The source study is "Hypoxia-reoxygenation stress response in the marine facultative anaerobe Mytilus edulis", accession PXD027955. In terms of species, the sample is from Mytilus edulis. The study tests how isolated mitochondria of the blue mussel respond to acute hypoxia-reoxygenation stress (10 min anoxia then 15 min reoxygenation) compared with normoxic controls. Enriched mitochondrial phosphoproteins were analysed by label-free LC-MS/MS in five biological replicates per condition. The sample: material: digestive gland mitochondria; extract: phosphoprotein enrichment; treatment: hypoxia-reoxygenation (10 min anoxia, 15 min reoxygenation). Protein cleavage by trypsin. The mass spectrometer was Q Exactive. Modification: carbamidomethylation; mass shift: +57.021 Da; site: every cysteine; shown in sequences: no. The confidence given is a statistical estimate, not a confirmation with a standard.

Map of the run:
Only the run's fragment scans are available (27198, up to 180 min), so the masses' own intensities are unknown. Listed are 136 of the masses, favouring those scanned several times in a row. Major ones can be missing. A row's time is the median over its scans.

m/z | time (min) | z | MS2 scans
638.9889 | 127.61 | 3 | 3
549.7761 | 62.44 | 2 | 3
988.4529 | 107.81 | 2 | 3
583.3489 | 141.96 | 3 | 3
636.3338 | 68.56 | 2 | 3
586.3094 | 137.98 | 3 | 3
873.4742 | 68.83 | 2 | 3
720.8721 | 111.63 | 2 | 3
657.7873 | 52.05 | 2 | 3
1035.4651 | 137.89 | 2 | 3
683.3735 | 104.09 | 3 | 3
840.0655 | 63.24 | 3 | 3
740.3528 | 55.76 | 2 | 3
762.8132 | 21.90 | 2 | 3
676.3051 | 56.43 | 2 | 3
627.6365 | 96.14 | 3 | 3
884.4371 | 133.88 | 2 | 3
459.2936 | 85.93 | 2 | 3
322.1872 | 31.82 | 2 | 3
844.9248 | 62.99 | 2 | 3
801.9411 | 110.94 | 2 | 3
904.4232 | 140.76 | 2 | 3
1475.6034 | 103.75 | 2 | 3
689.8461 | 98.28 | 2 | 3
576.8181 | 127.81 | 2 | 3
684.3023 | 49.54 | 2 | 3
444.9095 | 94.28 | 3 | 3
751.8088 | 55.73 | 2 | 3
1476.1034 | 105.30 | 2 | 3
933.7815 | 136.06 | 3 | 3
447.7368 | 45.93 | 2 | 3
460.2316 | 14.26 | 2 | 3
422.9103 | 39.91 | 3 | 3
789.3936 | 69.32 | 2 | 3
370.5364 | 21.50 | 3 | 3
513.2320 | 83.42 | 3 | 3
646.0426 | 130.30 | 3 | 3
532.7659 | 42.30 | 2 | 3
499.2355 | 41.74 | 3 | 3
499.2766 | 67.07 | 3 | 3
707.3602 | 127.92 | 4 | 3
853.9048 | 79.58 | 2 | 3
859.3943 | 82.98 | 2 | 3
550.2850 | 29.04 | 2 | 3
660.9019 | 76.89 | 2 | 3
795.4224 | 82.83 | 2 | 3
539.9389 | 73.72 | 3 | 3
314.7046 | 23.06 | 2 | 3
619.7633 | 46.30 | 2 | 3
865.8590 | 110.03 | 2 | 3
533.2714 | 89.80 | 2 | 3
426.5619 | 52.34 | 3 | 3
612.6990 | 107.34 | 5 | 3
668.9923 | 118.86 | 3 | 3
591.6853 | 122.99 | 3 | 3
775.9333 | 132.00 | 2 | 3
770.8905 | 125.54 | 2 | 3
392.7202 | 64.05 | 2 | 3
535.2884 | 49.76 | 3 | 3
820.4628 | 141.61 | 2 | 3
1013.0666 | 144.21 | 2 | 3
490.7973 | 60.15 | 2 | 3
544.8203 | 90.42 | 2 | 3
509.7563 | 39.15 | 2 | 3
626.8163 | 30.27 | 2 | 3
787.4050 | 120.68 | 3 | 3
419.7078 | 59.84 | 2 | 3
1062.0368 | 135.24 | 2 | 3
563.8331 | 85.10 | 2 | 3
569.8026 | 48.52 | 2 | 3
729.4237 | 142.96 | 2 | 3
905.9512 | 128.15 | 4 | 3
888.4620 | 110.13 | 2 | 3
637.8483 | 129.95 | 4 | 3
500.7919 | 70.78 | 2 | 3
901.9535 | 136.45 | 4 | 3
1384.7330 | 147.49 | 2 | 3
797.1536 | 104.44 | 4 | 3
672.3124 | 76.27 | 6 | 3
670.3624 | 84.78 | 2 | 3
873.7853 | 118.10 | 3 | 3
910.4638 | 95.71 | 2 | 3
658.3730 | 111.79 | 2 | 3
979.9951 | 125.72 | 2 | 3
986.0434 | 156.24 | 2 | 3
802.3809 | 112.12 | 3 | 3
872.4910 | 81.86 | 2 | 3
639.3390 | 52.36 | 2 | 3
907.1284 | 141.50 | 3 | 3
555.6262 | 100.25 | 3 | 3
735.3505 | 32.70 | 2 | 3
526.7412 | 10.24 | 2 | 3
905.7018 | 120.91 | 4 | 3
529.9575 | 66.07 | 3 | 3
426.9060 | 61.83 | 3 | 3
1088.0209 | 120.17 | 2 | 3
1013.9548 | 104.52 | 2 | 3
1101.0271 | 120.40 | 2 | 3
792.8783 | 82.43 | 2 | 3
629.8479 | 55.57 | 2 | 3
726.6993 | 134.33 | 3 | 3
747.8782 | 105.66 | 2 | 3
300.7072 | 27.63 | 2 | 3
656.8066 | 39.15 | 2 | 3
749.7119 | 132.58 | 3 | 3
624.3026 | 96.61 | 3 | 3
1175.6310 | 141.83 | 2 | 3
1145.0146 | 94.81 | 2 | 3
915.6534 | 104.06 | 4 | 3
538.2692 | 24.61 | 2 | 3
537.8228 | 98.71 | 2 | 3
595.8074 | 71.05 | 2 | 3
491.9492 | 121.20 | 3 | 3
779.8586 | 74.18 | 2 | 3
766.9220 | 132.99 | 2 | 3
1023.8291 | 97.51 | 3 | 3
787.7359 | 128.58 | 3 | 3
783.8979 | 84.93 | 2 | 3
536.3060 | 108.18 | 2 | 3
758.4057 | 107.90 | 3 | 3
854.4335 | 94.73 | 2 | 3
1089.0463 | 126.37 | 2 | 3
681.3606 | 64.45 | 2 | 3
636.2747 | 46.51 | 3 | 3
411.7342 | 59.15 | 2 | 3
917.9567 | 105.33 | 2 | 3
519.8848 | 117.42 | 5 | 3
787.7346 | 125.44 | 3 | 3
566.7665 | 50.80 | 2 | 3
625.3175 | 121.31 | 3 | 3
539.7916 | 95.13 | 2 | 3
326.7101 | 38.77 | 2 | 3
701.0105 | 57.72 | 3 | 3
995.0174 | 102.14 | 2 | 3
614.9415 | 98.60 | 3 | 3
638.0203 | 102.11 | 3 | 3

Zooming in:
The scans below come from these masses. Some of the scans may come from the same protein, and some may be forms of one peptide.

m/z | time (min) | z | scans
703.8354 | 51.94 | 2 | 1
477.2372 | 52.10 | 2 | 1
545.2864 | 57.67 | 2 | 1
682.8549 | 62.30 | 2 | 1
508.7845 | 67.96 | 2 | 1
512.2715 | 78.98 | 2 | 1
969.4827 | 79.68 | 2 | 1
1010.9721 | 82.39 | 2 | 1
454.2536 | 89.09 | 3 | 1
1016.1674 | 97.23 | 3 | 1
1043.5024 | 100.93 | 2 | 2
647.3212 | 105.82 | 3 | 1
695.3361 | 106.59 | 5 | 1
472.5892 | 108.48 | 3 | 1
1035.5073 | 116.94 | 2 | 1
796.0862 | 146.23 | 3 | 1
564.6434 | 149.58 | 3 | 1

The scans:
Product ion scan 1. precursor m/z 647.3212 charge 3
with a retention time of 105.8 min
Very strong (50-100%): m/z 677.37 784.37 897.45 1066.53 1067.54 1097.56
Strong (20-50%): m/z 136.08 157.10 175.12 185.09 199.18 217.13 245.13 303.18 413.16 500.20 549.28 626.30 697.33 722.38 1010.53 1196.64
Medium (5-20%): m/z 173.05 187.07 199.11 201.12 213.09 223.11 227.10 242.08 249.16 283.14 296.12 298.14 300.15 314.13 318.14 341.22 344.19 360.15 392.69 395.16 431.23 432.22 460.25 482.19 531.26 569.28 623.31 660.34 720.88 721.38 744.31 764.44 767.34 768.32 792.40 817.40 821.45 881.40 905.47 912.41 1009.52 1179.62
Call: SPEADPFVSLLSAGHEQR (confident)
Fragment assignments: 175.12 y1, 303.18 y2, 432.22 y3, 569.28 y4, 626.30 y5, 697.33 y6, 784.37 y7, 392.69 y7++, 897.45 y8, 1010.53 y9, 1097.56 y10, 1196.64 y11, 720.88 y13++, 185.09 b2, 314.13 b3, 500.20 b5, 744.31 b7, 767.34 y7-NH3, 1179.62 y11-NH3, 296.12 b3-H2O, 482.19 b5-H2O, 912.41 b9-H2O, 157.10 a2, 187.07 int AD, 199.11 int PE-CO, 201.12 int SL, 213.09 int DP, 217.13 int PF-CO, 227.10 int PE, 245.13 int PF, 298.14 int PEA, 344.19 int PFV, 360.15 int DPF, 413.16 int PEAD, 431.23 int PFVS, 721.38 y13++ 13C

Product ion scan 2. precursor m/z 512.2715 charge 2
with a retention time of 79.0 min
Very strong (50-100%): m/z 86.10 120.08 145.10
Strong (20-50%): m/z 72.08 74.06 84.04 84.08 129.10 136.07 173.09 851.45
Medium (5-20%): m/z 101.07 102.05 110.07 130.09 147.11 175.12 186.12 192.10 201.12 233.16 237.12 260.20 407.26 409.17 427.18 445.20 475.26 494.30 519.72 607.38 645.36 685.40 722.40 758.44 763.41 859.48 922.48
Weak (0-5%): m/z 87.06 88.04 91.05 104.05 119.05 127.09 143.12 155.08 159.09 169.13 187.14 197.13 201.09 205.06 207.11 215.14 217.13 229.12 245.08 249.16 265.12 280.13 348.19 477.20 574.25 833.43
Call: TAEDLSFIK (confident)
Fragment assignments: 147.11 y1, 260.20 y2, 407.26 y3, 494.30 y4, 607.38 y5, 722.40 y6, 851.45 y7, 922.48 y8, 173.09 b2, 129.10 y1-H2O, 130.09 y1-NH3, 833.43 y7-H2O, 155.08 b2-H2O, 74.06 a1, 145.10 a2, 201.09 int AE, 201.12 int LS, 229.12 int DL, 245.08 int ED, 348.19 int LSF, 84.04 E-H2O immonium, 84.08 K-NH3 immonium, 86.10 L/I immonium, 88.04 D immonium, 102.05 E immonium, 120.08 F immonium

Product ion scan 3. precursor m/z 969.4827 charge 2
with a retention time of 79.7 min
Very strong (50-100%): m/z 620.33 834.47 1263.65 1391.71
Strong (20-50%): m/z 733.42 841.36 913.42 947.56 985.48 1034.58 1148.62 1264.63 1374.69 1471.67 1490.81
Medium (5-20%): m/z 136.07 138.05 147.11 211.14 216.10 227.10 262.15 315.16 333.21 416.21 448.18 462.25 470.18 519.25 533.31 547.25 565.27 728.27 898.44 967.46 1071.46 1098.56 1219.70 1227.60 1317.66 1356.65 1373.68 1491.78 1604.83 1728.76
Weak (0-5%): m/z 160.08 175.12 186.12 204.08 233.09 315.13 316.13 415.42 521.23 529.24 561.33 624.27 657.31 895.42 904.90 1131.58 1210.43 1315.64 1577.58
Call: MTTNVQDNSLTISGTISR (confident)
Fragment assignments: 175.12 y1, 262.15 y2, 620.33 y6, 733.42 y7, 834.47 y8, 1034.58 y10, 1148.62 y11, 1263.65 y12, 1391.71 y13, 233.09 b2, 448.18 b4, 547.25 b5, 1374.69 y13-NH3, 316.13 b3-H2O, 529.24 b5-H2O, 216.10 int TN, 315.16 int TNV, 416.21 int TTNV

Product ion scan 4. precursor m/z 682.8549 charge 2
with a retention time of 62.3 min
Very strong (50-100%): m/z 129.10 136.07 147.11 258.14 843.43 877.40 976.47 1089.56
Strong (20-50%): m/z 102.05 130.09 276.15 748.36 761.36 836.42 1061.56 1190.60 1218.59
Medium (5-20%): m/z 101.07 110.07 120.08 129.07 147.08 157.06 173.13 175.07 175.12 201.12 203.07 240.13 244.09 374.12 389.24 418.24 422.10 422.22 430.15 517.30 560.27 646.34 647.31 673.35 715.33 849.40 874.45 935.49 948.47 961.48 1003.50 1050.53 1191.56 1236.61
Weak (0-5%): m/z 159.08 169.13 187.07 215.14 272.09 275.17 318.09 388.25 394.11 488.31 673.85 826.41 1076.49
Call: VTFREDEVLEK (confident)
Fragment assignments: 147.11 y1, 276.15 y2, 389.24 y3, 488.31 y4, 201.12 b2, 748.36 b6, 877.40 b7, 976.47 b8, 1089.56 b9, 1218.59 b10, 129.10 y1-H2O, 130.09 y1-NH3, 258.14 y2-H2O, 173.13 a2, 849.40 a7, 948.47 a8, 1061.56 a9, 1190.60 a10, 673.85 p-H2O++, 374.12 int EDE, 102.05 E immonium, 120.08 F immonium

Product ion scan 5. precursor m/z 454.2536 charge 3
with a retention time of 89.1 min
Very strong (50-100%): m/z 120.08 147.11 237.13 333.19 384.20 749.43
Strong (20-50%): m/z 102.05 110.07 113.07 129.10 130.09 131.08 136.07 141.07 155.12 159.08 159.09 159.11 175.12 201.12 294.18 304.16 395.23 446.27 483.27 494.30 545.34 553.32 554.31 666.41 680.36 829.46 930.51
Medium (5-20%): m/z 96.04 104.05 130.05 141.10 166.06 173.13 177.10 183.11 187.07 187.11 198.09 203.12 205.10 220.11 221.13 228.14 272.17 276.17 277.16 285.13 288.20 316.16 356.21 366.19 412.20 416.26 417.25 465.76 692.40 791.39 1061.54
Call: LSVMTYLHQLR (confident)
Fragment assignments: 175.12 y1, 288.20 y2, 416.26 y3, 553.32 y4, 277.16 y4++, 666.41 y5, 829.46 y6, 930.51 y7, 465.76 y7++, 1061.54 y8, 201.12 b2, 183.11 b2-H2O, 173.13 a2, 104.05 M immonium, 110.07 H immonium, 136.07 Y immonium

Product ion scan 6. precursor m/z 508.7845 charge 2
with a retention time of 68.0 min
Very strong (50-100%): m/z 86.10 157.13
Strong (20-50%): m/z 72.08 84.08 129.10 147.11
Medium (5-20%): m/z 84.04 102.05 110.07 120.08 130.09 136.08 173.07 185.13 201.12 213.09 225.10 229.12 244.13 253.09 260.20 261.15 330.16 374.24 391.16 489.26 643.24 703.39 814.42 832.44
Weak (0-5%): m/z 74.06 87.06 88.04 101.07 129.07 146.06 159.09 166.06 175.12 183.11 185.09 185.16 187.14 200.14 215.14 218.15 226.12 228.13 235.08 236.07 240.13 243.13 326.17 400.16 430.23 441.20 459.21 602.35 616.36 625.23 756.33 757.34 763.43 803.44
Call: ALETLDLNK (confident)
Fragment assignments: 147.11 y1, 261.15 y2, 374.24 y3, 489.26 y4, 602.35 y5, 703.39 y6, 832.44 y7, 185.13 b2, 129.10 y1-H2O, 130.09 y1-NH3, 244.13 y2-NH3, 814.42 y7-H2O, 157.13 a2, 187.14 int TL-CO, 200.14 int LN-CO, 201.12 int LD-CO, 215.14 int TL, 228.13 int LN, 229.12 int LD, 243.13 int LE, 330.16 int TLD, 459.21 int ETLD, 74.06 T immonium, 84.04 E-H2O immonium, 84.08 K-NH3 immonium, 86.10 L/I immonium, 87.06 N immonium, 88.04 D immonium, 102.05 E immonium
Probably co-isolated: DHFQDILK (2+), giving 253.09 b2, 260.20 y2, 400.16 b3, 616.36 y5, 643.24 b5, 763.43 y6

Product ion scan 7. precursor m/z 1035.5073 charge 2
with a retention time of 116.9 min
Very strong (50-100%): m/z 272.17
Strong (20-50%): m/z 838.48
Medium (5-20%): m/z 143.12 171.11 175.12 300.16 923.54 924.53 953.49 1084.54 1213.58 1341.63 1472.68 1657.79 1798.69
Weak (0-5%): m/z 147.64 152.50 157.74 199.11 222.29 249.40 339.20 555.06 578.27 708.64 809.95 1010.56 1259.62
Call: GLELGQMQEMDPQIIDPR (confident)
Fragment assignments: 175.12 y1, 272.17 y2, 838.48 y7, 953.49 y8, 1084.54 y9, 1213.58 y10, 1341.63 y11, 1472.68 y12, 1657.79 y14, 171.11 b2, 300.16 b3, 143.12 a2, 339.20 int PQI

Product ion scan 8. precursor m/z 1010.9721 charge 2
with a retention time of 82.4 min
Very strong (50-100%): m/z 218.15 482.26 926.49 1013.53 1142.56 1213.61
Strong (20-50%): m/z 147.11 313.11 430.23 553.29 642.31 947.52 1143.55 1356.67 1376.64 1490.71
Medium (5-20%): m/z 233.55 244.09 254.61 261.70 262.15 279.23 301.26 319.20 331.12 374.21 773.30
Call: LSNESNYAESPYLAYTAK (probable)
Fragment assignments: 147.11 y1, 218.15 y2, 319.20 y3, 482.26 y4, 553.29 y5, 926.49 y8, 1013.53 y9, 1142.56 y10, 1213.61 y11, 1490.71 y13, 244.09 int NE, 374.21 int PYL

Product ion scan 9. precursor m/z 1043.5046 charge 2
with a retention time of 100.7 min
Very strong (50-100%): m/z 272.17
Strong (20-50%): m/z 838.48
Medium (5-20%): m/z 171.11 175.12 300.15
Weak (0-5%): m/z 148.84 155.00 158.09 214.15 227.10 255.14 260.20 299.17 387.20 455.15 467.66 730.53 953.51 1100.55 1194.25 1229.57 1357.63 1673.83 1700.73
Compared with scan 7, this peptide measures about 15.99 Da heavier. The peaks in common include scan 7's b2, b3, y1, y2 and y7. Moved by the same mass: that scan's y9 to 1100.55, y10 to 1229.57, y11 to 1357.63.
Call: GLELGQMQEM(+15.99)DPQIIDPR (confident)
Fragment assignments: 175.12 y1, 272.17 y2, 387.20 y3, 838.48 y7, 953.51 y8, 1100.55 y9, 1229.57 y10, 1357.63 y11, 171.11 b2, 300.15 b3, 158.09 y1-NH3, 255.14 y2-NH3, 299.17 int LGQ

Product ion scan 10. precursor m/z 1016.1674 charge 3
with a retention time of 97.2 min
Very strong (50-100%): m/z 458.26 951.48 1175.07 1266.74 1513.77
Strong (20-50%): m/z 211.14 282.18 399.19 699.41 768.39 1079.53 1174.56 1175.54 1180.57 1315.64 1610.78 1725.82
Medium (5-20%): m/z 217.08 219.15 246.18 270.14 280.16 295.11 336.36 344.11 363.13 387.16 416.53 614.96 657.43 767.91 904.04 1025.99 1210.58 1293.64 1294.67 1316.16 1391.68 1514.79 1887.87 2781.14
Call: TVSEPIAPSLYYN(+0.98)TTDLTYENSKPDVK (probable); else TVSEPIAPSLYYNTTDLTYENSKPDVK selected as M+1 (unlikely)
The 1 Da shift has two readings: isotope or deamidation.
Fragment assignments, taking the likeliest candidate: 246.18 y2, 458.26 y4, 1079.53 y9, 1180.57 y10, 1610.78 y14, 1725.82 y15, 1175.07 y20++, 1210.58 y21++, 1315.64 y23++, 1391.68 y12-NH3, 270.14 b3-H2O, 399.19 b4-H2O, 282.18 int PIA

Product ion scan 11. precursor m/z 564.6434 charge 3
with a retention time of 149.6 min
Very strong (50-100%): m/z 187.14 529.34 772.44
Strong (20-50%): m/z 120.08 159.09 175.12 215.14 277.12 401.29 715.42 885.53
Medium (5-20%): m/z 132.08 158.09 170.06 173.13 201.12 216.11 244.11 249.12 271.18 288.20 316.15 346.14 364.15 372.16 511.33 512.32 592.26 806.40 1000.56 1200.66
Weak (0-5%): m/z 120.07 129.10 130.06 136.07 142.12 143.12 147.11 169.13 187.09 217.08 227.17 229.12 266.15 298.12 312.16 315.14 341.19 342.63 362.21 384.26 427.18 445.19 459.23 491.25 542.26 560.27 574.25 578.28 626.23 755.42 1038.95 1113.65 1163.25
Call: unidentified

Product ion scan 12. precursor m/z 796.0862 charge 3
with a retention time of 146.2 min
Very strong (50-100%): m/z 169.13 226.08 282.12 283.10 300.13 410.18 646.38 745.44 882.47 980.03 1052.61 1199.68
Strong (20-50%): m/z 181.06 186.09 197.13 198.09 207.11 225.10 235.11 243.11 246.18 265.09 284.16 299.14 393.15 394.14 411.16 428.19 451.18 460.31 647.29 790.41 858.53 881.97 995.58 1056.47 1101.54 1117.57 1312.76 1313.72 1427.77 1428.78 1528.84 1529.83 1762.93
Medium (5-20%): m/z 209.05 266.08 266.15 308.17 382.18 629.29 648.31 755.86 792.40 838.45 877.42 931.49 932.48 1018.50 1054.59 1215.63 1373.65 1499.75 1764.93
Call: QNGQPVSFTDIFGHLVGETLVK (confident)
Fragment assignments: 246.18 y2, 460.31 y4, 646.38 y6, 745.44 y7, 858.53 y8, 995.58 y9, 1052.61 y10, 1199.68 y11, 1312.76 y12, 1427.77 y13, 1528.84 y14, 838.45 y15++, 1762.93 y16, 881.97 y16++, 931.49 y17++, 980.03 y18++, 243.11 b2, 300.13 b3, 428.19 b4, 225.10 b2-H2O, 226.08 b2-NH3, 282.12 b3-H2O, 283.10 b3-NH3, 410.18 b4-H2O, 411.16 b4-NH3, 1056.47 b10-H2O, 1373.65 b13-H2O, 755.86 b14-H2O++, 790.41 p-NH3+++, 169.13 int PV-CO, 186.09 int GQ, 197.13 int PV, 207.11 int SF-CO, 235.11 int SF, 266.15 int PVS-H2O, 284.16 int PVS, 308.17 int GHL, 451.18 int SFTD, 882.47 y16++ 13C, 1428.78 y13 13C

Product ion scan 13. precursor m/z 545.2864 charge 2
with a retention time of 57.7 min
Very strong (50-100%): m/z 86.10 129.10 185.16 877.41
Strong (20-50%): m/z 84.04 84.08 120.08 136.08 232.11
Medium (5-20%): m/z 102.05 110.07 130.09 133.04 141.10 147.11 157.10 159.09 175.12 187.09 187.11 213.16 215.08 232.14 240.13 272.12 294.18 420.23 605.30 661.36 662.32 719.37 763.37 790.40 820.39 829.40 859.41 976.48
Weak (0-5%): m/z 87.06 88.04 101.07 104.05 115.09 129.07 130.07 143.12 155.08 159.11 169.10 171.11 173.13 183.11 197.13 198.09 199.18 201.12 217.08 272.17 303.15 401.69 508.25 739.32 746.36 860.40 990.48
Call: LVGGTGPFEGR (confident)
Fragment assignments: 175.12 y1, 232.14 y2, 508.25 y4, 605.30 y5, 303.15 y5++, 662.32 y6, 763.37 y7, 820.39 y8, 877.41 y9, 976.48 y10, 213.16 b2, 401.69 y8-H2O++, 859.41 y9-H2O, 185.16 a2, 129.10 int VG-CO, 155.08 int GP, 157.10 int VG, 84.04 E-H2O immonium, 86.10 L/I immonium, 102.05 E immonium, 120.08 F immonium

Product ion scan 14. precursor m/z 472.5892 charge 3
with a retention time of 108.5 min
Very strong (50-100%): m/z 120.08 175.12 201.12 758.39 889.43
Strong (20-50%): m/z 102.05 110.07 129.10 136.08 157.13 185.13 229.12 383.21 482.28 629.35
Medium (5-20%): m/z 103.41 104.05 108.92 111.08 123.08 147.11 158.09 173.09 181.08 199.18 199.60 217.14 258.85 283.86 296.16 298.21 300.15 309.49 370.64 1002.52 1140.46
Call: VEALLMEFVAHR selected as M+1 (confident)
Fragment assignments: 175.12 y1, 383.21 y3, 482.28 y4, 629.35 y5, 758.39 y6, 889.43 y7, 1002.52 y8, 229.12 b2, 300.15 b3, 158.09 y1-NH3, 201.12 a2, 157.13 int AL-CO, 185.13 int AL, 298.21 int ALL, 102.05 E immonium, 104.05 M immonium, 110.07 H immonium, 120.08 F immonium

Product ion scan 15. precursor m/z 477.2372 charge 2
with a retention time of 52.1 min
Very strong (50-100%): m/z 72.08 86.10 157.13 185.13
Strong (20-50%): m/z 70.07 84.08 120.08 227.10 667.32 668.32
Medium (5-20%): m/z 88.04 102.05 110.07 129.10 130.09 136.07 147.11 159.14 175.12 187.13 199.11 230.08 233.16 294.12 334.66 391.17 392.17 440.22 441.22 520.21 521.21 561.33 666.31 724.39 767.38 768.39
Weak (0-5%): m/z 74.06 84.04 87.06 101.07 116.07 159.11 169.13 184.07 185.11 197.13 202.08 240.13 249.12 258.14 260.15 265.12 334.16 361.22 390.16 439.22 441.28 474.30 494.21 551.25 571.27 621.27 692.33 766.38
Call: NDYSLSVR (likely)
Fragment assignments: 175.12 y1, 361.22 y3, 474.30 y4, 561.33 y5, 724.39 y6, 230.08 b2, 87.06 a1, 202.08 a2, 72.08 V immonium, 86.10 L/I immonium, 88.04 D immonium, 136.07 Y immonium

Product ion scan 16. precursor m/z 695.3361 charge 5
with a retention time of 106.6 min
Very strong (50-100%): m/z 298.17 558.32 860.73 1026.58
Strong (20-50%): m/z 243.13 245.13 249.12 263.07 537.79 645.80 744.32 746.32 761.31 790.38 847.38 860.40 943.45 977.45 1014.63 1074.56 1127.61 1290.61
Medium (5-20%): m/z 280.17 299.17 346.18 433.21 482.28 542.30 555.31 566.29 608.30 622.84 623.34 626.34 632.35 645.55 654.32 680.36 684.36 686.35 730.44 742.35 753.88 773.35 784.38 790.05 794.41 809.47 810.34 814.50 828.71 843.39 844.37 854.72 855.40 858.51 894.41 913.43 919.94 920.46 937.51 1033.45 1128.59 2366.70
Call: TFPLSPFTPDTAN(+0.98)KDTDDFDGIHELHPTNVK selected as M+2 (possible); else TFPLSPFTPDTANKDTDDFDGIHELHPTNVK selected as M+3 (unlikely)
The 1 Da shift has two readings: isotope or deamidation.
Fragment assignments, taking the likeliest candidate: 558.32 y5, 937.51 y8, 1074.56 y9, 537.79 y9++, 622.84 y11++, 680.36 y12++, 753.88 y13++, 790.05 y21+++, 1290.61 y23++, 860.73 y23+++, 894.41 y24+++, 943.45 y25+++, 249.12 b2, 346.18 b3, 860.40 y15-NH3++, 280.17 int PLS-H2O, 298.17 int PLS, 433.21 int SPFT, 542.30 int PLSPF, 623.34 y11++ 13C, 790.38 y21+++ 13C

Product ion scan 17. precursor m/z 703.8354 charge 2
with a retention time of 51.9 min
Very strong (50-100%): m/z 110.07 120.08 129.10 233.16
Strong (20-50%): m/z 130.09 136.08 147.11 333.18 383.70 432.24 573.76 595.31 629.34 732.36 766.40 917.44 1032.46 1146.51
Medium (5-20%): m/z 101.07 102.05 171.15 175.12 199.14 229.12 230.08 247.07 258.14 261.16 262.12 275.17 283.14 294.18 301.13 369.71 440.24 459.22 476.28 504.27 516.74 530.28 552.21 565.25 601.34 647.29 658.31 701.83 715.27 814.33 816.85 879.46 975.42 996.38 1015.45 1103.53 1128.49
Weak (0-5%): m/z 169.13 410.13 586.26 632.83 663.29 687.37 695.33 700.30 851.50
Call: LFNDGQHYVGEK (confident)
Fragment assignments: 147.11 y1, 333.18 y3, 432.24 y4, 595.31 y5, 732.36 y6, 917.44 y8, 459.22 y8++, 1032.46 y9, 516.74 y9++, 1146.51 y10, 573.76 y10++, 647.29 y11++, 261.16 b2, 975.42 b8, 129.10 y1-H2O, 130.09 y1-NH3, 258.14 y2-H2O, 1015.45 y9-NH3, 1128.49 y10-H2O, 565.25 y10-NH3++, 233.16 a2, 230.08 int ND, 262.12 int FN, 301.13 int HY, 101.07 Q immonium, 102.05 E immonium, 110.07 H immonium, 120.08 F immonium, 136.08 Y immonium

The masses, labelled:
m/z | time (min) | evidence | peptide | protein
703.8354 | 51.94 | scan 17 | LFNDGQHYVGEK | Beta-chimaerin (A0A8S3R277)
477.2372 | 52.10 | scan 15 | NDYSLSVR (uncertain) | Tyrosine-protein kinase (A0A8S3VDI7), if the peptide is right
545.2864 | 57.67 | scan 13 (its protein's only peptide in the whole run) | LVGGTGPFEGR | DMBT1 (A0A8S3U102) (rests on one peptide)
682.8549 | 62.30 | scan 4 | VTFREDEVLEK | NRCAM (A0A8S3Q1P9)
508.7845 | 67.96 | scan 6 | ALETLDLNK | EH domain-binding protein 1-like protein 1,EH domain-binding protein 1 (A0A8S3T1M5)
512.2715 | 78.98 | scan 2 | TAEDLSFIK | Tyrosine-protein kinase (A0A8S3VDI7)
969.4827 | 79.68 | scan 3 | MTTNVQDNSLTISGTISR | NRCAM (A0A8S3Q1P9)
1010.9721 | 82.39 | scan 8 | LSNESNYAESPYLAYTAK | Beta-chimaerin (A0A8S3R277)
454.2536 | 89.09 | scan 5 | LSVMTYLHQLR | EH domain-binding protein 1-like protein 1,EH domain-binding protein 1 (A0A8S3T1M5)
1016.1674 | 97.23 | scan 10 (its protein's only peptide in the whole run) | TVSEPIAPSLYYN(+0.98)TTDLTYENSKPDVK | MEGF10_11 (A0A8S3SE38) (rests on one peptide)
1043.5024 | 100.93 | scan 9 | GLELGQMQEM(+15.99)DPQIIDPR | NRCAM (A0A8S3Q1P9)
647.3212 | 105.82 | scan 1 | SPEADPFVSLLSAGHEQR | Beta-chimaerin (A0A8S3R277)
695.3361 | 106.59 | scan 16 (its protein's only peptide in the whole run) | TFPLSPFTPDTAN(+0.98)KDTDDFDGIHELHPTNVK selected as M+2 (uncertain) | Phospholipase A2 (A0A8S3R3C6) (rests on one peptide)
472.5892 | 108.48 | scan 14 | VEALLMEFVAHR selected as M+1 | Methyltransferase FkbM domain-containing protein (A0A8S3RF50)
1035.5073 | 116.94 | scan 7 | GLELGQMQEMDPQIIDPR | NRCAM (A0A8S3Q1P9)
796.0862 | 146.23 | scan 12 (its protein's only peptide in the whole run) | QNGQPVSFTDIFGHLVGETLVK | Phospholipase A2 (A0A8S3R3C6) (rests on one peptide)
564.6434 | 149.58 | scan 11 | unassigned | -

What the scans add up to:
- Scans 1, 8 and 17: 3 peptides of Beta-chimaerin (MEDL_15846, A0A8S3R277). These scans cover residues 117-128, 157-174 and 454-471 of its 502 residues.
- Scans 3, 4, 7 and 9: 3 peptides of NRCAM (MEDL_4160, A0A8S3Q1P9). These scans cover residues 572-589, 871-881 and 991-1008 of its 1204 residues.
- Scans 5 and 6: 2 peptides of EH domain-binding protein 1-like protein 1,EH domain-binding protein 1 (MEDL_37971, A0A8S3T1M5). These scans cover residues 414-422 and 523-533 of its 1112 residues.
- Scans 12 and 16: 2 peptides of Phospholipase A2 (MEDL_16786, A0A8S3R3C6). These scans cover residues 339-360 and 579-609 of its 945 residues.